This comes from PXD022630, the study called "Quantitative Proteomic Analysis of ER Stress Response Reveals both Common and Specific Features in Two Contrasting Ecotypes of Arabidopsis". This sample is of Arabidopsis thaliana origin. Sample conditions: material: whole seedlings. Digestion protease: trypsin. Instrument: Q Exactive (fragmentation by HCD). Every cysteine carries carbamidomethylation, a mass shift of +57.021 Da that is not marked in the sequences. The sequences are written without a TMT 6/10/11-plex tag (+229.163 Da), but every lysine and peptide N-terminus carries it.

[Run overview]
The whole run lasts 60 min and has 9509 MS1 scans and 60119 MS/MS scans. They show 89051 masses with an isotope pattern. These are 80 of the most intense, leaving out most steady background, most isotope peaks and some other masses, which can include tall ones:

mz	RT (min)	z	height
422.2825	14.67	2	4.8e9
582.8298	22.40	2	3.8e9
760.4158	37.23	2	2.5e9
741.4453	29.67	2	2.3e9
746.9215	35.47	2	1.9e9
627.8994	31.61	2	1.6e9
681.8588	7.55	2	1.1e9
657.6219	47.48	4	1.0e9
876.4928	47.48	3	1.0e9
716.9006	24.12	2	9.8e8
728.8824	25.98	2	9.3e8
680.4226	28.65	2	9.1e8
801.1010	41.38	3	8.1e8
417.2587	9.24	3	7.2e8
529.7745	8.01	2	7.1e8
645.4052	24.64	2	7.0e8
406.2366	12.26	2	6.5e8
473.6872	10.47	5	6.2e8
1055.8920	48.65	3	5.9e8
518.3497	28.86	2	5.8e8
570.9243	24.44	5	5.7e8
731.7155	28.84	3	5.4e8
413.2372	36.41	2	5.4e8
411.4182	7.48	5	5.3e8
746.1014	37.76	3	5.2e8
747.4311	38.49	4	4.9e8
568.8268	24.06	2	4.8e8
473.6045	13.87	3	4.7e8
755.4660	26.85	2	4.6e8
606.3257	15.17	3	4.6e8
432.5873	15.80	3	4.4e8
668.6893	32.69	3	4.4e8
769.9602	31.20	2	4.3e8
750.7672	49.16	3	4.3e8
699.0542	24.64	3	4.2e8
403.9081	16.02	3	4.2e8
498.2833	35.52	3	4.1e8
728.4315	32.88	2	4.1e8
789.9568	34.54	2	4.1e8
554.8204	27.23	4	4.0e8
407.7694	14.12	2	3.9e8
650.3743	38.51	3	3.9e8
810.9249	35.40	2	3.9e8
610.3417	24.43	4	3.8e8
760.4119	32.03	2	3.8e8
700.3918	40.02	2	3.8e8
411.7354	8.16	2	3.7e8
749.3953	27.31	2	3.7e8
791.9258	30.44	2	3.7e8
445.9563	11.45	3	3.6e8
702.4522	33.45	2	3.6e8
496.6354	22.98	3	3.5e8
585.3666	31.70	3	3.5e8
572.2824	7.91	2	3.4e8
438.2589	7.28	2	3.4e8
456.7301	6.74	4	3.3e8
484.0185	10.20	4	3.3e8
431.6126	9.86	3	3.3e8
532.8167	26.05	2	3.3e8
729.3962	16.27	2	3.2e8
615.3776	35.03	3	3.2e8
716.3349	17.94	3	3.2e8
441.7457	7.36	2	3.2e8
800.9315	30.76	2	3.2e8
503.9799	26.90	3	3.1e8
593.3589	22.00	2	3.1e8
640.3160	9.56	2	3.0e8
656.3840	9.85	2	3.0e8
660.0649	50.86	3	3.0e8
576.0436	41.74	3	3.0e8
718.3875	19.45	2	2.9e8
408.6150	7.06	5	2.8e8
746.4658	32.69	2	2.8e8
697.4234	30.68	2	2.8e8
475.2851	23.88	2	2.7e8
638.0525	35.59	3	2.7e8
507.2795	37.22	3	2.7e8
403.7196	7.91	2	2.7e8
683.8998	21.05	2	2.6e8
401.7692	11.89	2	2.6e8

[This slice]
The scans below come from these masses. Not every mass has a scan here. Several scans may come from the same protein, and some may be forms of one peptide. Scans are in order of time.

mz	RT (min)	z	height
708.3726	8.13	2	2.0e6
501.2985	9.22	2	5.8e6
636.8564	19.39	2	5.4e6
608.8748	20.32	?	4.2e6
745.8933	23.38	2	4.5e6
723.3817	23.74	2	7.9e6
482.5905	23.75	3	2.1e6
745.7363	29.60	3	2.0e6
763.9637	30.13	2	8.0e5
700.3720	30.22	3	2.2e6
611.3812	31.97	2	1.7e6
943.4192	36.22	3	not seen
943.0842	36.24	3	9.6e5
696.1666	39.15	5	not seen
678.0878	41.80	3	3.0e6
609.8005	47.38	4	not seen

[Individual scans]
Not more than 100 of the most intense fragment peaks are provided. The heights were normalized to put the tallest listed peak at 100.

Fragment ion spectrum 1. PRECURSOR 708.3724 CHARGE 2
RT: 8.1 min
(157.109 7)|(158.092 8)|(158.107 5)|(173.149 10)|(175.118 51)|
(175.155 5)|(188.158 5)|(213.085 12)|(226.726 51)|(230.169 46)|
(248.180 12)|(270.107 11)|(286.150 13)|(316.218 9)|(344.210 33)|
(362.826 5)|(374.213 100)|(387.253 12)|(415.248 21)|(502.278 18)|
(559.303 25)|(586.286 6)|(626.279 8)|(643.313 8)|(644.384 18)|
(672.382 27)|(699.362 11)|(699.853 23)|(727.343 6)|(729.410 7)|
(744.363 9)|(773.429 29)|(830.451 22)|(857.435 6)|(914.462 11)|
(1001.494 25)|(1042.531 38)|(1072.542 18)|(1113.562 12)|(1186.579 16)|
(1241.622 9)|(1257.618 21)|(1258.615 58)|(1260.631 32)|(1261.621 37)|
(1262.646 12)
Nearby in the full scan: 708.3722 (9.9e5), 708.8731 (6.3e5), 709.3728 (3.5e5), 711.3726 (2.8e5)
Ion assignments:
  175.118 y1
  374.213 y3
  586.286 y5
  643.313 y6
  744.363 y7
  857.435 y8
  914.462 y9
  1001.494 y10
  344.210 b1
  415.248 b2
  502.278 b3
  559.303 b4
  672.382 b5
  773.429 b6
  830.451 b7
  1042.531 b9
  1113.562 b10
  1241.622 b11
  157.109 y1-H2O
  158.092 y1-NH3
  286.150 y2-NH3
  626.279 y6-NH3
  316.218 a1
  387.253 a2
  644.384 a5
  699.362 parent-H2O^2
  699.853 parent-NH3^2
  213.085 int PD
  270.107 int GPD
  230.169 intact tag
Best match: NASGLTGPDAQR (almost certain)
Protein: Syntaxin-52 (SYP52, Q94KK7)

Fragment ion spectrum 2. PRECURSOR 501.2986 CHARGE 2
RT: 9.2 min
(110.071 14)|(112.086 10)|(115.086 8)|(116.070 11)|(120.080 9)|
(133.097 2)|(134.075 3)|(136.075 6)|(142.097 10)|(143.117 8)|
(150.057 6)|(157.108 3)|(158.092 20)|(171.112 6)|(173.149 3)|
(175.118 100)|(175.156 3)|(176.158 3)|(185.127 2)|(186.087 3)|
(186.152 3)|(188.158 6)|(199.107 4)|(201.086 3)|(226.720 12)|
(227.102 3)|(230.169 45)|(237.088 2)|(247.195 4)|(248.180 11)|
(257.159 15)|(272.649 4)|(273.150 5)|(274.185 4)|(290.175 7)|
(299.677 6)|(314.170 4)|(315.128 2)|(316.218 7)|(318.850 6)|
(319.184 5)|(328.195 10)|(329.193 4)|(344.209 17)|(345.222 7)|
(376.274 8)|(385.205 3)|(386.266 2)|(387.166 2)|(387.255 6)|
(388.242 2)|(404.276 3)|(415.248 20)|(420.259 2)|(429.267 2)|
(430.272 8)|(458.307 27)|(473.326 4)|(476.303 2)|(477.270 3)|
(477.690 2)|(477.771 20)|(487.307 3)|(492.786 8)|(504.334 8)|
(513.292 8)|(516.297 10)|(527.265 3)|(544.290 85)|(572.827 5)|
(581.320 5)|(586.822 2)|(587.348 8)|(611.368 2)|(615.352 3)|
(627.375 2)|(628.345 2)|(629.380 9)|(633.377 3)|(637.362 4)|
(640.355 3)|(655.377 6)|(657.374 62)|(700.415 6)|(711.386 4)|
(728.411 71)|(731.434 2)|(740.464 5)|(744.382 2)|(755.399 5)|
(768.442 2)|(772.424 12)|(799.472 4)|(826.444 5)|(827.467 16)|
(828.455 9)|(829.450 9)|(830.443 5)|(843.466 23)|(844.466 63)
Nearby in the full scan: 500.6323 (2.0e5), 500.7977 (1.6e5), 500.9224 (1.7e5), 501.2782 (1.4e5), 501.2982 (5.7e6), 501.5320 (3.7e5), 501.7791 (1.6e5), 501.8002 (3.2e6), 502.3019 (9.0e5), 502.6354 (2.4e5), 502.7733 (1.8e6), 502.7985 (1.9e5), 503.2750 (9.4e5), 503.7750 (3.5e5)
Ion assignments:
  175.118 y1
  274.185 y2
  345.222 y3
  458.307 y4
  587.348 y5
  344.209 b1
  415.248 b2
  544.290 b3
  657.374 b4
  728.411 b5
  157.108 y1-H2O
  158.092 y1-NH3
  257.159 y2-NH3
  328.195 y3-NH3
  527.265 b3-NH3
  711.386 b5-NH3
  316.218 a1
  387.255 a2
  516.297 a3
  629.380 a4
  700.415 a5
  492.786 parent-NH3^2
  143.117 int AV-CO
  171.112 int AV
  185.127 int IA
  201.086 int AE
  314.170 int AEI
  385.205 int AEIA
  112.086 imm(R-NH3)
  230.169 intact tag
  329.193 y3-NH3 isotope
Best match: NAEIAVR (highly likely)
Protein: Pre-mRNA-splicing factor SLU7 (AT9943_LOCUS17737, A0A7G2F6I7)

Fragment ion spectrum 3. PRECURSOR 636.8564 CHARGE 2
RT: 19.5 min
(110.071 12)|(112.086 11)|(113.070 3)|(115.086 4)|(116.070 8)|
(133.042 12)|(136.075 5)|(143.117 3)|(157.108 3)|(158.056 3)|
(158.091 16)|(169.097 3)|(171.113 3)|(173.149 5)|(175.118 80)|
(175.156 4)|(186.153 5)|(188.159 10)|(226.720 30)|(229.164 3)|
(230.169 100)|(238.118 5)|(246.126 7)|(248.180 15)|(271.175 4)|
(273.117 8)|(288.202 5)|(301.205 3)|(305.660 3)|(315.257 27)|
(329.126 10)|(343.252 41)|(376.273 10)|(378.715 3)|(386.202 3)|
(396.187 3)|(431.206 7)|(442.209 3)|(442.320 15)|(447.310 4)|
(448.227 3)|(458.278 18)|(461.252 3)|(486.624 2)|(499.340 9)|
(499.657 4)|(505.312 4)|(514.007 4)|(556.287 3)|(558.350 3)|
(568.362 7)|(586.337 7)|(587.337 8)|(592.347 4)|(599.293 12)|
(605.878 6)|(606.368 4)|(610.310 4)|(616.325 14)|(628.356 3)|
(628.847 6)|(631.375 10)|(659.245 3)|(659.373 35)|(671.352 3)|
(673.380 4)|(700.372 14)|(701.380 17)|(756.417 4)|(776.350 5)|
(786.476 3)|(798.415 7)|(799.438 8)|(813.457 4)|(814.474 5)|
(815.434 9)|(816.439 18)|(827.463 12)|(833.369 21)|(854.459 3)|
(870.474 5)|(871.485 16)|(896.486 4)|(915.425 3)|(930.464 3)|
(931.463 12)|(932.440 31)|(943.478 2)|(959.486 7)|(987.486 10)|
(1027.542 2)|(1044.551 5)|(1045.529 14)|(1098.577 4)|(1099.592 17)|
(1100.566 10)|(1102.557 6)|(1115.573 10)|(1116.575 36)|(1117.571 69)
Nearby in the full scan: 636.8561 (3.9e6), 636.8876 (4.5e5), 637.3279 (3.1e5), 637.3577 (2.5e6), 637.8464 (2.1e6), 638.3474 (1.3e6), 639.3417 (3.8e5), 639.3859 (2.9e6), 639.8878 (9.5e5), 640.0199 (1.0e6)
Ion assignments:
  175.118 y1
  815.434 y7
  930.464 y8
  343.252 b1
  458.278 b2
  586.337 b3
  700.372 b4
  813.457 b5
  870.474 b6
  1098.577 b8
  157.108 y1-H2O
  158.091 y1-NH3
  273.117 y2-NH3
  386.202 y3-NH3
  798.415 y7-NH3
  315.257 a1
  558.350 a3
  628.356 parent-NH3^2
  112.086 imm(R-NH3)
  230.169 intact tag
Best match: IDQNLGLDR (almost certain)
Protein: Peroxidase 44 (PER44, Q93V93)

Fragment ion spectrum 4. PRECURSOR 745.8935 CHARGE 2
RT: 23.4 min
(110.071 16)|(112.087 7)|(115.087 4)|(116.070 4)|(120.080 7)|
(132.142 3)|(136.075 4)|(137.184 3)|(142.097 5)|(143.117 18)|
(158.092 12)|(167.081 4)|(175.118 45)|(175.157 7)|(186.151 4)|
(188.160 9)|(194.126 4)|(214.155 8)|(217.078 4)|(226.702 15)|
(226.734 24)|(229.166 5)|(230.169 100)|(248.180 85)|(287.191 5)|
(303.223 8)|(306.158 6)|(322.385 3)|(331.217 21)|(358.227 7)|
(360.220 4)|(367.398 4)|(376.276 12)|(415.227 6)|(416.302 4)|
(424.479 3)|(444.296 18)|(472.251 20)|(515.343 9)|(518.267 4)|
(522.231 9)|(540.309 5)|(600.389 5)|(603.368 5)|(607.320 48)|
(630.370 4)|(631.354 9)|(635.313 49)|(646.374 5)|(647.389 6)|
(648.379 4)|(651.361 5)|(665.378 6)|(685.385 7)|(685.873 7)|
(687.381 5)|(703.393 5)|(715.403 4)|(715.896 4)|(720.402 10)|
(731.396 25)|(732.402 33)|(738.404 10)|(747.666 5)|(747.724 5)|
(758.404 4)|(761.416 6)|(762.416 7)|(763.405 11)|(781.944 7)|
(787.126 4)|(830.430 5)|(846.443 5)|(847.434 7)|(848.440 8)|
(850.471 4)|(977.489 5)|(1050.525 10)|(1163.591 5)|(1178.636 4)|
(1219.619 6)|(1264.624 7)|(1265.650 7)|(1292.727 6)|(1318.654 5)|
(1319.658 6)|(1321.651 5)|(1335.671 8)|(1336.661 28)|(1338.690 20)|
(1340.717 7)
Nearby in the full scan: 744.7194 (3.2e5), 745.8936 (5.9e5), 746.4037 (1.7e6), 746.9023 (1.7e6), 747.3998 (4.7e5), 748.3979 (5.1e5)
Ion assignments: no assignments
Best match: unknown

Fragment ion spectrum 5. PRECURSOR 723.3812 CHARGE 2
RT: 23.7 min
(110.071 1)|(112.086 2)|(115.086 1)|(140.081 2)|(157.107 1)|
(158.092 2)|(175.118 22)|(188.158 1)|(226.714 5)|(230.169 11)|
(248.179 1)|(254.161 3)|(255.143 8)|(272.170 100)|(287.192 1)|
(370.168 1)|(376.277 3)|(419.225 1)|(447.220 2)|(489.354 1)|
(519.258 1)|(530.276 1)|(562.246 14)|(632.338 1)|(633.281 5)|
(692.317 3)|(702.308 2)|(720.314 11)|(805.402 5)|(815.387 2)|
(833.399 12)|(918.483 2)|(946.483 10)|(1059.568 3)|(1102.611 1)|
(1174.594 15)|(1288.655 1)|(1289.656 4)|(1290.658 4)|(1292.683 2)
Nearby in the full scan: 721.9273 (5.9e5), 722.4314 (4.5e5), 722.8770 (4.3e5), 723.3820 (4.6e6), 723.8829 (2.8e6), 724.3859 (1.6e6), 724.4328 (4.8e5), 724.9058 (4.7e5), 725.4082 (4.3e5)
Ion assignments:
  175.118 y1
  272.170 y2
  287.192 b1
  447.220 b2
  562.246 b3
  633.281 b4
  720.314 b5
  833.399 b6
  946.483 b7
  1059.568 b8
  1174.594 b9
  157.107 y1-H2O
  158.092 y1-NH3
  254.161 y2-H2O
  255.143 y2-NH3
  370.168 y3-NH3
  702.308 b5-H2O
  815.387 b6-H2O
  419.225 a2
  692.317 a5
  805.402 a6
  918.483 a7
  112.086 imm(R-NH3)
  230.169 intact tag
Best match: GCDASLLIDPR (almost certain)
Protein: Peroxidase 44 (PER44, Q93V93)

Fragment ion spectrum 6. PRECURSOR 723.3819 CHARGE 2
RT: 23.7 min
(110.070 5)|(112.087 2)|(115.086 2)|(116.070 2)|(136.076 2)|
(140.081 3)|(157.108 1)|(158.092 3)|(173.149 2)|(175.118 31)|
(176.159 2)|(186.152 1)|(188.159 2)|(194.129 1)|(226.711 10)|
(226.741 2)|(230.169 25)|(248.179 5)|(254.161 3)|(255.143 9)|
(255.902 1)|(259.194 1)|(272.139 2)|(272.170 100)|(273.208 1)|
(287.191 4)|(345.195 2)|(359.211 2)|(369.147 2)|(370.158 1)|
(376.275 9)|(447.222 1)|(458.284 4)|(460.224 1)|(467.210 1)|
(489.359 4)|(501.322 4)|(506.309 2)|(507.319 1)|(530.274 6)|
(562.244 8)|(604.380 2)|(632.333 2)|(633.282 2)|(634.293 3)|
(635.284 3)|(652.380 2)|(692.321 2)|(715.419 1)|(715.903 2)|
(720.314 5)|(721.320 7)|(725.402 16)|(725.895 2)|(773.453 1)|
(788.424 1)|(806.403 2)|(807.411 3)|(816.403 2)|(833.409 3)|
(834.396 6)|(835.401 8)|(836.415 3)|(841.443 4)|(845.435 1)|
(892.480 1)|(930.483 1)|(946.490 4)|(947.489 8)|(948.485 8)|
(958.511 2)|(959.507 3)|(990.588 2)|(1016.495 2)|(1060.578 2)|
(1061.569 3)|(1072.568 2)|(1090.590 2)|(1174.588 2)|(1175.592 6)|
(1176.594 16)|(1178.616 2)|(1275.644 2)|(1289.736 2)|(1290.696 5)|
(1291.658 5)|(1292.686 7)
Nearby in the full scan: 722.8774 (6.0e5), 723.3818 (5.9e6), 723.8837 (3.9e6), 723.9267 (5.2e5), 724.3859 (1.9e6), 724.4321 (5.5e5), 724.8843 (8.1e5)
Same precursor as scan 5 and at about the same time. Recurring here: that scan's b3, b4, b5, b6, b7, b9, y1 and y2.
Ion assignments:
  175.118 y1
  272.170 y2
  287.191 b1
  447.222 b2
  562.244 b3
  633.282 b4
  720.314 b5
  833.409 b6
  946.490 b7
  1174.588 b9
  157.108 y1-H2O
  158.092 y1-NH3
  254.161 y2-H2O
  255.143 y2-NH3
  259.194 a1
  692.321 a5
  112.087 imm(R-NH3)
  230.169 intact tag
Best match: GCDASLLIDPR (almost certain)
Protein: Peroxidase 44 (PER44, Q93V93)

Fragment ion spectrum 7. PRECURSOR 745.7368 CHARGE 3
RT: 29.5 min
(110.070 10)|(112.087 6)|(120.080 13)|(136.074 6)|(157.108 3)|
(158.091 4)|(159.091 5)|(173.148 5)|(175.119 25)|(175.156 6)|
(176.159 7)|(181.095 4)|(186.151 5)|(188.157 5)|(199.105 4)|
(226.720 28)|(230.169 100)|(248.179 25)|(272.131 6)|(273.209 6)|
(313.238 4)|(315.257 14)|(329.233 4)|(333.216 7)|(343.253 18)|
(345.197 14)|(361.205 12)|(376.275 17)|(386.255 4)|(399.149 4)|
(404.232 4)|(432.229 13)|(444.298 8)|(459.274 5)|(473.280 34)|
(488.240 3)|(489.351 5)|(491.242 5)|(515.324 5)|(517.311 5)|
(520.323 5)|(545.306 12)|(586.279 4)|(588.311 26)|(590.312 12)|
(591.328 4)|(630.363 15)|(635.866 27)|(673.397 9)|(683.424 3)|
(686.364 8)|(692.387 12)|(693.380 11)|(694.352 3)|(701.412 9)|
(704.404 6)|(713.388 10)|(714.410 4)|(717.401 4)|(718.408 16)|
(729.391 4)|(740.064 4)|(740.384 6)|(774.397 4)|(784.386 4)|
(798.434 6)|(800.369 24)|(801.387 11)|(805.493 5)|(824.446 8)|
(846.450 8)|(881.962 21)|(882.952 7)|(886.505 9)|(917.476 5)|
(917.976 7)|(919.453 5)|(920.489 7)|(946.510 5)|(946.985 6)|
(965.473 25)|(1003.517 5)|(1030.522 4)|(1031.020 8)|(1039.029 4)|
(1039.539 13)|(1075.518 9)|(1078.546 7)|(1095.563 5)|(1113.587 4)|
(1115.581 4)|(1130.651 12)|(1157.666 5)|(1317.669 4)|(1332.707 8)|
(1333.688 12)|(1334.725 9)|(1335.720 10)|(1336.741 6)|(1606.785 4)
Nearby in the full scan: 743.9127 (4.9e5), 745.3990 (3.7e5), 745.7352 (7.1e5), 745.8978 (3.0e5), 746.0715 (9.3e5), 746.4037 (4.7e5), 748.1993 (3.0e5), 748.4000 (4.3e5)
Ion assignments:
  175.119 y1
  473.280 y4
  588.311 y5
  800.369 y7
  1157.666 y8
  635.866 y9^2
  693.380 y10^2
  345.197 b1
  432.229 b2
  545.306 b3
  692.387 b4
  965.473 b7
  1078.546 b8
  718.408 b9^2
  824.446 b11^2
  881.962 b12^2
  917.476 b13^2
  1031.020 b15^2
  157.108 y1-H2O
  158.091 y1-NH3
  272.131 y2-NH3
  404.232 a2
  517.311 a3
  740.064 parent-NH3^3
  399.149 int PDDA
  683.424 int DLKP
  112.087 imm(R-NH3)
  120.080 imm(F)
  230.169 intact tag
  917.976 b13^2 isotope
Best match: DSLFGTDLKPDDAINR (almost certain)
Protein: Syntaxin-52 (SYP52, Q94KK7)

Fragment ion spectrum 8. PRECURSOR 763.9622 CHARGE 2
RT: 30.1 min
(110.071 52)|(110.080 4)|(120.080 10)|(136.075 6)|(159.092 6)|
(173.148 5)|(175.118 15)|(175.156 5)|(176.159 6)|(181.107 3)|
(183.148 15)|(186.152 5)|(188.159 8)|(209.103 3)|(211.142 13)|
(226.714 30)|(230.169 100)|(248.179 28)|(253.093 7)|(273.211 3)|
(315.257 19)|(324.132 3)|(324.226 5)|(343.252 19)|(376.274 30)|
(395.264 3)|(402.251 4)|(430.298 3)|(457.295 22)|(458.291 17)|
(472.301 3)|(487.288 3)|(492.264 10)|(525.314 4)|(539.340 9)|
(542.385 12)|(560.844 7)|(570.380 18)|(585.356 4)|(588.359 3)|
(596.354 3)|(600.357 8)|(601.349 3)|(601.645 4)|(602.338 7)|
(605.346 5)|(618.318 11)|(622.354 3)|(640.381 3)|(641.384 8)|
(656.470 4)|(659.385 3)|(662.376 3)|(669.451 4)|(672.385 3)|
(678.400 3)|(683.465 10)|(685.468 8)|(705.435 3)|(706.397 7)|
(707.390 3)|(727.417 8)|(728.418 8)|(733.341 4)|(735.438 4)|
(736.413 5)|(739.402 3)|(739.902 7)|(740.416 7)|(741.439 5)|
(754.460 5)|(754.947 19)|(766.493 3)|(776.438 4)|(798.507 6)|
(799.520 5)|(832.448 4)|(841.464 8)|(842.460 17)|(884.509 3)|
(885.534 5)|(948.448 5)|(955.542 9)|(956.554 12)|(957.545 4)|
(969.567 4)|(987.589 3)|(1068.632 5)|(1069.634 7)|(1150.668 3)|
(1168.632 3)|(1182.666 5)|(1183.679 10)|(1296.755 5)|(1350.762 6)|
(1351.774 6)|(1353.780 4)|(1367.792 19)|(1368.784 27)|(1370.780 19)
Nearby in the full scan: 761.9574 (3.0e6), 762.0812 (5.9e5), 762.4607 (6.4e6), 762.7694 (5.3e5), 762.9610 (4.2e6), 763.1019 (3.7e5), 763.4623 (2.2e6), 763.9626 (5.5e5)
Ion assignments: no assignments
Best match: no reliable match
A peptide near this m/z would explain some peaks: LNLIDSTYK [z=2] - y1 376.274, b2 457.295, y2 539.340, b3 570.380, y3 640.381, b4 683.465, y4 727.417, b6 885.534, y6 955.542, y8 1182.666

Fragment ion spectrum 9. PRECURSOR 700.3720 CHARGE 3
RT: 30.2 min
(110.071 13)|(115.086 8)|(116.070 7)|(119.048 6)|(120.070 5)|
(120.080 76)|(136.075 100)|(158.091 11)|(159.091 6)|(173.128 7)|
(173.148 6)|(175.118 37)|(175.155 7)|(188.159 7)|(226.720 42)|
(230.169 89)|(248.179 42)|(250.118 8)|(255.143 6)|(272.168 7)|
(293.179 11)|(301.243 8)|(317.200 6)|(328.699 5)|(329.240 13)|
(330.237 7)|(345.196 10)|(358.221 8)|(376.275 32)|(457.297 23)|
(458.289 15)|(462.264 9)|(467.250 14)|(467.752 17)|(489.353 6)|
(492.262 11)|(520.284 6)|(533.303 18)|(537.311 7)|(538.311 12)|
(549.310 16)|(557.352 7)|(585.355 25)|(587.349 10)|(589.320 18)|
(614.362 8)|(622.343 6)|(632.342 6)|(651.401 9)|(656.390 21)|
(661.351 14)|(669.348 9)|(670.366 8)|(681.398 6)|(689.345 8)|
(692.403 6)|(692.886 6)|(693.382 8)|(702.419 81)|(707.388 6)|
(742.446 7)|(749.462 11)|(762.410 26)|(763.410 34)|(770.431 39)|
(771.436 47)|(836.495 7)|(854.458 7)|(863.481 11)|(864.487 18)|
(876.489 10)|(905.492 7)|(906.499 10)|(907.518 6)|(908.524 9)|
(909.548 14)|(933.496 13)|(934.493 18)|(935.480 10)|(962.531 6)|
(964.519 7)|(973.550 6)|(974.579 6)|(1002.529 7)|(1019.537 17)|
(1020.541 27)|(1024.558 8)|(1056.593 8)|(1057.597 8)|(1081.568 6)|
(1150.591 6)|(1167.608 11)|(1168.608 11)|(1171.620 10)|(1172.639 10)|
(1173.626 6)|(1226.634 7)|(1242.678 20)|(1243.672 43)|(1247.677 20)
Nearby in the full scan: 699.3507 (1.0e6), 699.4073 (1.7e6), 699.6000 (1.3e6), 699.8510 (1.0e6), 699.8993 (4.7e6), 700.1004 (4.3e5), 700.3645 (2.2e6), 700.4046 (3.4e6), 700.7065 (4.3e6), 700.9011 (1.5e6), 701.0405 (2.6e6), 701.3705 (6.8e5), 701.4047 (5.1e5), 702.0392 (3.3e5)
Ion assignments:
  175.118 y1
  462.264 y4
  533.303 y5
  661.351 y6
  762.410 y7
  962.531 y9
  1019.537 y10
  329.240 b1
  457.297 b2
  585.355 b3
  656.390 b4
  770.431 b5
  933.496 b6
  158.091 y1-NH3
  1002.529 y10-NH3
  301.243 a1
  557.352 a3
  742.446 a5
  905.492 a6
  120.080 imm(F)
  136.075 imm(Y)
  230.169 intact tag
Best match: VQQANYFGSLTQASSIR (almost certain)
Protein: Inositol-3-phosphate synthase isozyme 1 (IPS1, P42801) (or a close relative)

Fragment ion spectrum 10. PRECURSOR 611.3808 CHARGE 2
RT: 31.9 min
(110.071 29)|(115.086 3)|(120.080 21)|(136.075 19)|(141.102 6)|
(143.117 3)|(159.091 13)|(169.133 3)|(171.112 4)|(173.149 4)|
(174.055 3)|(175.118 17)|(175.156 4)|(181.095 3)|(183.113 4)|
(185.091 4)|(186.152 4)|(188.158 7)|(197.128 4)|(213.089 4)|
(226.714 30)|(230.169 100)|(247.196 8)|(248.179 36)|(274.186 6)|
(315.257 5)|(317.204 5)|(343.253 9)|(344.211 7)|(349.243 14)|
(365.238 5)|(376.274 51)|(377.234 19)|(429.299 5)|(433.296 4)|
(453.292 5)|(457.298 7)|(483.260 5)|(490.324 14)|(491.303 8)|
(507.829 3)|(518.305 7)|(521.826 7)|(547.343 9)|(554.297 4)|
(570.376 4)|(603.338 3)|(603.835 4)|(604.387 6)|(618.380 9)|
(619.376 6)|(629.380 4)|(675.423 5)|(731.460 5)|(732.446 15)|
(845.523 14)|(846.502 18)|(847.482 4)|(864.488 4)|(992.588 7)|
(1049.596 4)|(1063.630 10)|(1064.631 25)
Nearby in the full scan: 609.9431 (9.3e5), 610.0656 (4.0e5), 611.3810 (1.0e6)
Ion assignments:
  376.274 y1
  491.303 y2
  604.387 y3
  675.423 y4
  732.446 y5
  845.523 y6
  377.234 b1
  490.324 b2
  547.343 b3
  618.380 b4
  731.460 b5
  846.502 b6
  349.243 a1
  120.080 imm(F)
  230.169 intact tag
  619.376 b4 isotope
Best match: FLGALDK (almost certain)
Protein: Protein FORGETTER 1 (FGT1, F4IF36)

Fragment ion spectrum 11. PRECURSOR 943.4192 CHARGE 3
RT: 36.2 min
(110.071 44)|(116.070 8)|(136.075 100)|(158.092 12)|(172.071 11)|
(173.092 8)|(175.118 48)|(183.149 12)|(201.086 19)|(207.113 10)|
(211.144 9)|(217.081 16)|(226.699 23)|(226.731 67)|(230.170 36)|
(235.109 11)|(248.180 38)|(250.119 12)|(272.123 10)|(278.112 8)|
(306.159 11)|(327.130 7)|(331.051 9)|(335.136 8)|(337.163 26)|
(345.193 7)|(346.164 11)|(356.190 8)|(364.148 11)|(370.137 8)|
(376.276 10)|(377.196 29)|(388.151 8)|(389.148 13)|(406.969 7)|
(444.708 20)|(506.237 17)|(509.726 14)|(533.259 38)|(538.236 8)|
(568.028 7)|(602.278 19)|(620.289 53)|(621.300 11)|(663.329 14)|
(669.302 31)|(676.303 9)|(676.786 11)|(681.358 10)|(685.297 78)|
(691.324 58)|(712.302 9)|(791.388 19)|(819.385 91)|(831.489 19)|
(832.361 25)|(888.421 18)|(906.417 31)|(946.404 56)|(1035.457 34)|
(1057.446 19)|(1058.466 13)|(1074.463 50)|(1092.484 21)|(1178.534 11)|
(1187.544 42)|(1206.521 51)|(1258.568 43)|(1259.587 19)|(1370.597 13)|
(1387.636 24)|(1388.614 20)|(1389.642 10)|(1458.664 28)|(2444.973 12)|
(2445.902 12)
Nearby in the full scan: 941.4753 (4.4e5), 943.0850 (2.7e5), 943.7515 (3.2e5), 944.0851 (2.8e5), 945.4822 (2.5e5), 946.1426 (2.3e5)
Ion assignments:
  175.118 y1
  306.159 y2
  377.196 y3
  506.237 y4
  669.302 y5
  832.361 y6
  946.404 y7
  1074.463 y8
  1187.544 y9
  1387.636 y11
  1458.664 y12
  345.193 b1
  533.259 b3
  620.289 b4
  691.324 b5
  819.385 b6
  906.417 b7
  1035.457 b8
  1092.484 b9
  1206.521 b10
  158.092 y1-NH3
  1057.446 y8-NH3
  1370.597 y11-NH3
  602.278 b4-H2O
  663.329 a5
  791.388 a6
  1178.534 a10
  172.071 int GN
  173.092 int AE-CO
  201.086 int AE
  207.113 int YA-CO
  217.081 int SE
  235.109 int YA
  250.119 int NY-CO
  272.123 int AEA
  278.112 int NY
  327.130 int YY
  335.136 int GNY
  356.190 int LQN
  364.148 int YAE
  388.151 int SEGN
  136.075 imm(Y)
  230.170 intact tag
  621.300 b4 isotope
  1058.466 y8-NH3 isotope
Best match: DGMSAQSEGNYAEALQNYYEAMR selected as M+1 (almost certain)
Protein: Photosystem I assembly protein Ycf3 (ycf3, P61843)

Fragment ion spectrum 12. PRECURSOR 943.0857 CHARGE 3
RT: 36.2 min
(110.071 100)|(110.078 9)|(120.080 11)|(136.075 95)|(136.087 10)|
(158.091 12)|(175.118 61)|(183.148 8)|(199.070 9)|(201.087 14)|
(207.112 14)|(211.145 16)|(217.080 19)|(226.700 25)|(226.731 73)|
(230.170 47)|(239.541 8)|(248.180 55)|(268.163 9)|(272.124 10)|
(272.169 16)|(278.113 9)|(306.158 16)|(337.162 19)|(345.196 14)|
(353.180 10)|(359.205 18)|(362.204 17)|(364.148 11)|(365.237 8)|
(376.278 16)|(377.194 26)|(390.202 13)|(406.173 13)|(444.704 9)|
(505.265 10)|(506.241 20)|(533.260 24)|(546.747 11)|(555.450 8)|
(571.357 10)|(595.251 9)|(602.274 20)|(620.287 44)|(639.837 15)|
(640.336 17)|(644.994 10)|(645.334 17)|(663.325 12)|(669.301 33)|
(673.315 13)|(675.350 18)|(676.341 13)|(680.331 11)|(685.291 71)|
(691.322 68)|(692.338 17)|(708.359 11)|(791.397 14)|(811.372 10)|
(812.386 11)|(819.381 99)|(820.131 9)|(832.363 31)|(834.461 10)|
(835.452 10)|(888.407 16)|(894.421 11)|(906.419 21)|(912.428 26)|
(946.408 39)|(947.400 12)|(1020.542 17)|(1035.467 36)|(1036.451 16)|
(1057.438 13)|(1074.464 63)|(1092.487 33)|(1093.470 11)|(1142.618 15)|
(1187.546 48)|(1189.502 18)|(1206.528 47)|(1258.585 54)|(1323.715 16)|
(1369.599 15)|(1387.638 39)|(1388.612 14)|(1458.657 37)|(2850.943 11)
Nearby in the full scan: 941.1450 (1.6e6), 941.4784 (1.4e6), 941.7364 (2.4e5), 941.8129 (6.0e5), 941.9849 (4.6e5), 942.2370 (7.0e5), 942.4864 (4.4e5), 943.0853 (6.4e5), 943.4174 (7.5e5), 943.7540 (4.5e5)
Ion assignments:
  175.118 y1
  306.158 y2
  377.194 y3
  506.241 y4
  669.301 y5
  832.363 y6
  946.408 y7
  1074.464 y8
  1187.546 y9
  1258.585 y10
  1387.638 y11
  1458.657 y12
  811.372 y13^2
  345.196 b1
  533.260 b3
  620.287 b4
  691.322 b5
  819.381 b6
  906.419 b7
  1035.467 b8
  1092.487 b9
  1206.528 b10
  1369.599 b11
  158.091 y1-NH3
  1057.438 y8-NH3
  602.274 b4-H2O
  673.315 b5-H2O
  888.407 b7-H2O
  1189.502 b10-NH3
  505.265 a3
  663.325 a5
  791.397 a6
  199.070 int SE-H2O
  201.087 int AE
  217.080 int SE
  272.124 int AEA
  278.113 int NY
  364.148 int YAE
  406.173 int QNY
  136.075 imm(Y)
  230.170 intact tag
  947.400 y7 isotope
Best match: DGMSAQSEGNYAEALQNYYEAMR (almost certain)
Protein: Photosystem I assembly protein Ycf3 (ycf3, P61843)

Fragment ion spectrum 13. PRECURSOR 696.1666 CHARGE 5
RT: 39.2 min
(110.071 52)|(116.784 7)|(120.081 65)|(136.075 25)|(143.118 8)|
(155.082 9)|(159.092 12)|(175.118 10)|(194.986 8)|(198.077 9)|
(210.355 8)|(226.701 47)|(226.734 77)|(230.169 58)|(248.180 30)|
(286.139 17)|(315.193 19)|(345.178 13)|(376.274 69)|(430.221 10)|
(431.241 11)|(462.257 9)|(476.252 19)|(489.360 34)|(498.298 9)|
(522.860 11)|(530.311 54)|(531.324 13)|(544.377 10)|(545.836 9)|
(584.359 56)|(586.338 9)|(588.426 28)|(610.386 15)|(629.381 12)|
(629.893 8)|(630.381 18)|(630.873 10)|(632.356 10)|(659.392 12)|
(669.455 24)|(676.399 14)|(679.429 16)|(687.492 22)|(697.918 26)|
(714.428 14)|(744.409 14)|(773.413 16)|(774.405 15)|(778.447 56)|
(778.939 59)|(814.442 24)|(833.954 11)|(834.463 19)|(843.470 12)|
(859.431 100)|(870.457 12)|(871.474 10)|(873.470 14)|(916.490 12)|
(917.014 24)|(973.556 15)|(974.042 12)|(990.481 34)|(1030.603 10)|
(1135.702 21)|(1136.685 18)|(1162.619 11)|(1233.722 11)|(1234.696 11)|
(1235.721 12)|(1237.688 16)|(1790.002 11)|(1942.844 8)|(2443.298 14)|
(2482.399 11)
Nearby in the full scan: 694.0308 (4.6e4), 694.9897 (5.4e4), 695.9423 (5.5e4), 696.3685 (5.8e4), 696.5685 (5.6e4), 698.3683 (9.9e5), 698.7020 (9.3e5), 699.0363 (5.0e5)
Ion assignments:
  376.274 y1
  489.360 y2
  588.426 y3
  687.492 y4
  1135.702 y8
  778.447 y12^2
  916.490 y14^2
  873.470 y22^3
  431.241 b2
  530.311 b3
  629.381 b4
  744.409 b5
  859.431 b6
  990.481 b7
  833.954 y13-H2O^2
  834.463 y13-NH3^2
  286.139 int N[Deamidated]GI
  110.071 imm(H)
  120.081 imm(F)
  230.169 intact tag
  531.324 b3 isotope
  778.939 y12^2 isotope
Best match: SNVVDDMVASN[Deamidated]GILFEPGEHPDHVVVIK (highly likely); alternatively SNVVDDMVASNGILFEPGEHPDHVVVIK selected as M+1 (less likely)
Either deamidation, or the instrument picked a heavier isotope.
Protein: Inositol-3-phosphate synthase isozyme 1 (IPS1, P42801) (or a close relative)

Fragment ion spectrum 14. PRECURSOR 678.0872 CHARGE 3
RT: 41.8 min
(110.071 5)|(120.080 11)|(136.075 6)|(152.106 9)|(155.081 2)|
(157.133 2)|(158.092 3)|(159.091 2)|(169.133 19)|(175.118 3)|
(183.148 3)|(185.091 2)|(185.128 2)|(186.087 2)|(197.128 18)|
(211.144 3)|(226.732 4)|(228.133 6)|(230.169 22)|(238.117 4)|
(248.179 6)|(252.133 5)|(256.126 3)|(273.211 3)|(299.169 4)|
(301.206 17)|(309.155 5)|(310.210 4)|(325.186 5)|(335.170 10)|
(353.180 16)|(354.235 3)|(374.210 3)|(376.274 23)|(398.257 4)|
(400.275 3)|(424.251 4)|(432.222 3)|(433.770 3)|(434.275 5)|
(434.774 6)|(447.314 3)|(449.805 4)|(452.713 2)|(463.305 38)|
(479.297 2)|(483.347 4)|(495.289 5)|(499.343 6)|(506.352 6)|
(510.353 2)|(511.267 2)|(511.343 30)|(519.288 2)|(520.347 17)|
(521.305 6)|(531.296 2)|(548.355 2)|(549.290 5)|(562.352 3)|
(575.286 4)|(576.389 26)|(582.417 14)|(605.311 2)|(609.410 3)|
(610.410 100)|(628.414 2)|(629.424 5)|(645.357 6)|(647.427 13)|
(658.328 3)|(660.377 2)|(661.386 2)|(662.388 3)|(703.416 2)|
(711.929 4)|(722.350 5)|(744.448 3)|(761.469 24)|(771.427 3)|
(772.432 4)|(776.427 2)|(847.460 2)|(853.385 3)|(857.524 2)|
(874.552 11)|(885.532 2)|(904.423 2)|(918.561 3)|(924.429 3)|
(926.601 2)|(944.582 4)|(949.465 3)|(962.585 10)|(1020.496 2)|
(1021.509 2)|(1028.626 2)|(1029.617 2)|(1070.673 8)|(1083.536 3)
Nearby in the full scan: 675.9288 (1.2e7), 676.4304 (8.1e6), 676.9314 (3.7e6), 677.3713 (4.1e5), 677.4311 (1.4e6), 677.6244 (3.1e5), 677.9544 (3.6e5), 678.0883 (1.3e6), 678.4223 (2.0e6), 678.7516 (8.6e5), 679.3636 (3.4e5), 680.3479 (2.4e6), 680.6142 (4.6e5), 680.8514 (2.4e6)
Ion assignments:
  376.274 y1
  463.305 y2
  576.389 y3
  647.427 y4
  761.469 y5
  874.552 y6
  1070.673 y8
  711.929 y12^2
  301.206 b1
  398.257 b2
  511.343 b3
  610.410 b4
  962.585 b8
  629.424 y4-H2O
  744.448 y5-NH3
  857.524 y6-NH3
  703.416 y12-NH3^2
  273.211 a1
  483.347 a3
  582.417 a4
  155.081 int PG
  157.133 int AL-CO
  158.092 int NA-CO
  169.133 int VP-CO
  183.148 int PL-CO
  185.128 int AL
  186.087 int NA
  197.128 int VP
  211.144 int PL
  228.133 int IN
  238.117 int PGT-H2O
  252.133 int PPG
  256.126 int PGT
  299.169 int INA
  310.210 int PLV
  353.180 int PPGT
  424.251 int PVIN
  495.289 int PVINA
  230.169 intact tag
Best match: APLVPPGTPVINALSK (almost certain)
Protein: Inositol-3-phosphate synthase isozyme 1 (IPS1, P42801)

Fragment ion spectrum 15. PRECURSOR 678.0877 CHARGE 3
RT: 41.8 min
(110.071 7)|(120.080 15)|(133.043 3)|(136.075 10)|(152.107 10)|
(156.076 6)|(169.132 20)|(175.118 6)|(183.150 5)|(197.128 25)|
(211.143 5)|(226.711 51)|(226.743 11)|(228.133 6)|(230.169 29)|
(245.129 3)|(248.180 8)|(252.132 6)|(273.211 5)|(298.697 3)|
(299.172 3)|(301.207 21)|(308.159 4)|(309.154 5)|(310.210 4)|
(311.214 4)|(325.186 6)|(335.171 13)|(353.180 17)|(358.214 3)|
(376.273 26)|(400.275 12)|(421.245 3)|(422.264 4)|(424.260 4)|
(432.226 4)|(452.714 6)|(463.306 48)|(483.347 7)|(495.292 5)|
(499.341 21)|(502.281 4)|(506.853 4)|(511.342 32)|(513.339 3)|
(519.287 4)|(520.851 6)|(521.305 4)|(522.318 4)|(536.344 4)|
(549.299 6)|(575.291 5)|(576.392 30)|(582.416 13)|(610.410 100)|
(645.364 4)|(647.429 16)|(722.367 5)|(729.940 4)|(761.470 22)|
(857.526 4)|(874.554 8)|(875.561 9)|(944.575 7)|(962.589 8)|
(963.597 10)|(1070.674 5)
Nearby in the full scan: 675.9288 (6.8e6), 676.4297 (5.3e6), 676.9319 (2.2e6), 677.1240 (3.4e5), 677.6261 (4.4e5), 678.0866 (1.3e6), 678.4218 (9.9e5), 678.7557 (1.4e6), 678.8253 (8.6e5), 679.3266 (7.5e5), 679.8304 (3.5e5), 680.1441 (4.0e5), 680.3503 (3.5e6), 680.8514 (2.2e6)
Same precursor as scan 14 and at about the same time. Shared peaks include that scan's b8, y1, y2, y3, y4, y5, y6 and y8.
Ion assignments:
  376.273 y1
  463.306 y2
  576.392 y3
  647.429 y4
  761.470 y5
  874.554 y6
  1070.674 y8
  301.207 b1
  511.342 b3
  610.410 b4
  962.589 b8
  857.526 y6-NH3
  944.575 b8-H2O
  273.211 a1
  483.347 a3
  582.416 a4
  169.132 int VP-CO
  183.150 int PL-CO
  197.128 int VP
  211.143 int PL
  228.133 int IN
  252.132 int PPG
  299.172 int INA
  310.210 int PLV
  353.180 int PPGT
  424.260 int PVIN
  495.292 int PVINA
  549.299 int PPGTPV
  230.169 intact tag
Best match: APLVPPGTPVINALSK (almost certain)
Protein: Inositol-3-phosphate synthase isozyme 1 (IPS1, P42801)

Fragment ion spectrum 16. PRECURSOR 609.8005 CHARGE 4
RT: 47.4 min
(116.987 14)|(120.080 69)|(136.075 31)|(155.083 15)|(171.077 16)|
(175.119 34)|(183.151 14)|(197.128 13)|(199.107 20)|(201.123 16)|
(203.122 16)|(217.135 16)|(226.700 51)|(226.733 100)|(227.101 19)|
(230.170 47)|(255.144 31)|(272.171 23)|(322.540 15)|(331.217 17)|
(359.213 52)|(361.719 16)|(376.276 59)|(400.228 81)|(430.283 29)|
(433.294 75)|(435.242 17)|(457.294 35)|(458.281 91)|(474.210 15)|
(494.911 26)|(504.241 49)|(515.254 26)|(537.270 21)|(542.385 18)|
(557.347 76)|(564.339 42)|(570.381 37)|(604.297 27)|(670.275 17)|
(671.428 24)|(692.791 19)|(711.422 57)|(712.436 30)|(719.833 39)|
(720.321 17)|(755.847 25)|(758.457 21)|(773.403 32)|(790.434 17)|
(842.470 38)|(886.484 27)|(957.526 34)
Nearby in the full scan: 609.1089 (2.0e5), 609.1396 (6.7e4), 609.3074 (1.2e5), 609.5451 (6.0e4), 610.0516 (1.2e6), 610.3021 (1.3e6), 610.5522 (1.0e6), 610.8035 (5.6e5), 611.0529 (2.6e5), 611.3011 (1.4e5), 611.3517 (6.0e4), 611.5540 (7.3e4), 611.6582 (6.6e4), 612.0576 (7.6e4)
Ion assignments: no assignments
Best match: none found

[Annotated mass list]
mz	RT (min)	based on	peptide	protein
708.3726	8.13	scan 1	NASGLTGPDAQR	SYP52
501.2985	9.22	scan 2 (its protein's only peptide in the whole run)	NAEIAVR	Pre-mRNA-splicing factor SLU7 (A0A7G2F6I7) (rests on one peptide)
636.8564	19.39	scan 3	IDQNLGLDR	PER44
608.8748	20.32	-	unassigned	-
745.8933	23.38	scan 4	unassigned	-
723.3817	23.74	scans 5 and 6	GCDASLLIDPR	PER44
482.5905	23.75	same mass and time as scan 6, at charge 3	GCDASLLIDPR	PER44
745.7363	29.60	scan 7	DSLFGTDLKPDDAINR	SYP52
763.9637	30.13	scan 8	unassigned	-
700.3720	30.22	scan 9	VQQANYFGSLTQASSIR	IPS1 (or a close relative)
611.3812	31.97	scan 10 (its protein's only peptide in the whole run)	FLGALDK	FGT1 (rests on one peptide)
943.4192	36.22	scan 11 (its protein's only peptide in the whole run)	DGMSAQSEGNYAEALQNYYEAMR selected as M+1	ycf3 (rests on one peptide)
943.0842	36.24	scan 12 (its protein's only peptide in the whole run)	DGMSAQSEGNYAEALQNYYEAMR	ycf3 (rests on one peptide)
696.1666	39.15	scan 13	SNVVDDMVASN[Deamidated]GILFEPGEHPDHVVVIK	IPS1 (or a close relative)
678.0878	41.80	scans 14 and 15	APLVPPGTPVINALSK	IPS1
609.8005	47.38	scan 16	unassigned	-

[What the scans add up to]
- Scans 1 and 7: 2 peptides of Syntaxin-52 (SYP52, Q94KK7). These scans cover residues 30-41 and 108-123 of its 233 residues.
- Scans 3, 5 and 6: 2 peptides of Peroxidase 44 (PER44, Q93V93). These scans cover residues 68-78 and 253-261 of its 310 residues.
- Scans 9, 13, 14 and 15: 3 peptides of Inositol-3-phosphate synthase isozyme 1 (IPS1, P42801). These scans cover residues 97-113, 361-388 and 470-485 of its 511 residues. 2 of the peptides could also come from a close relative.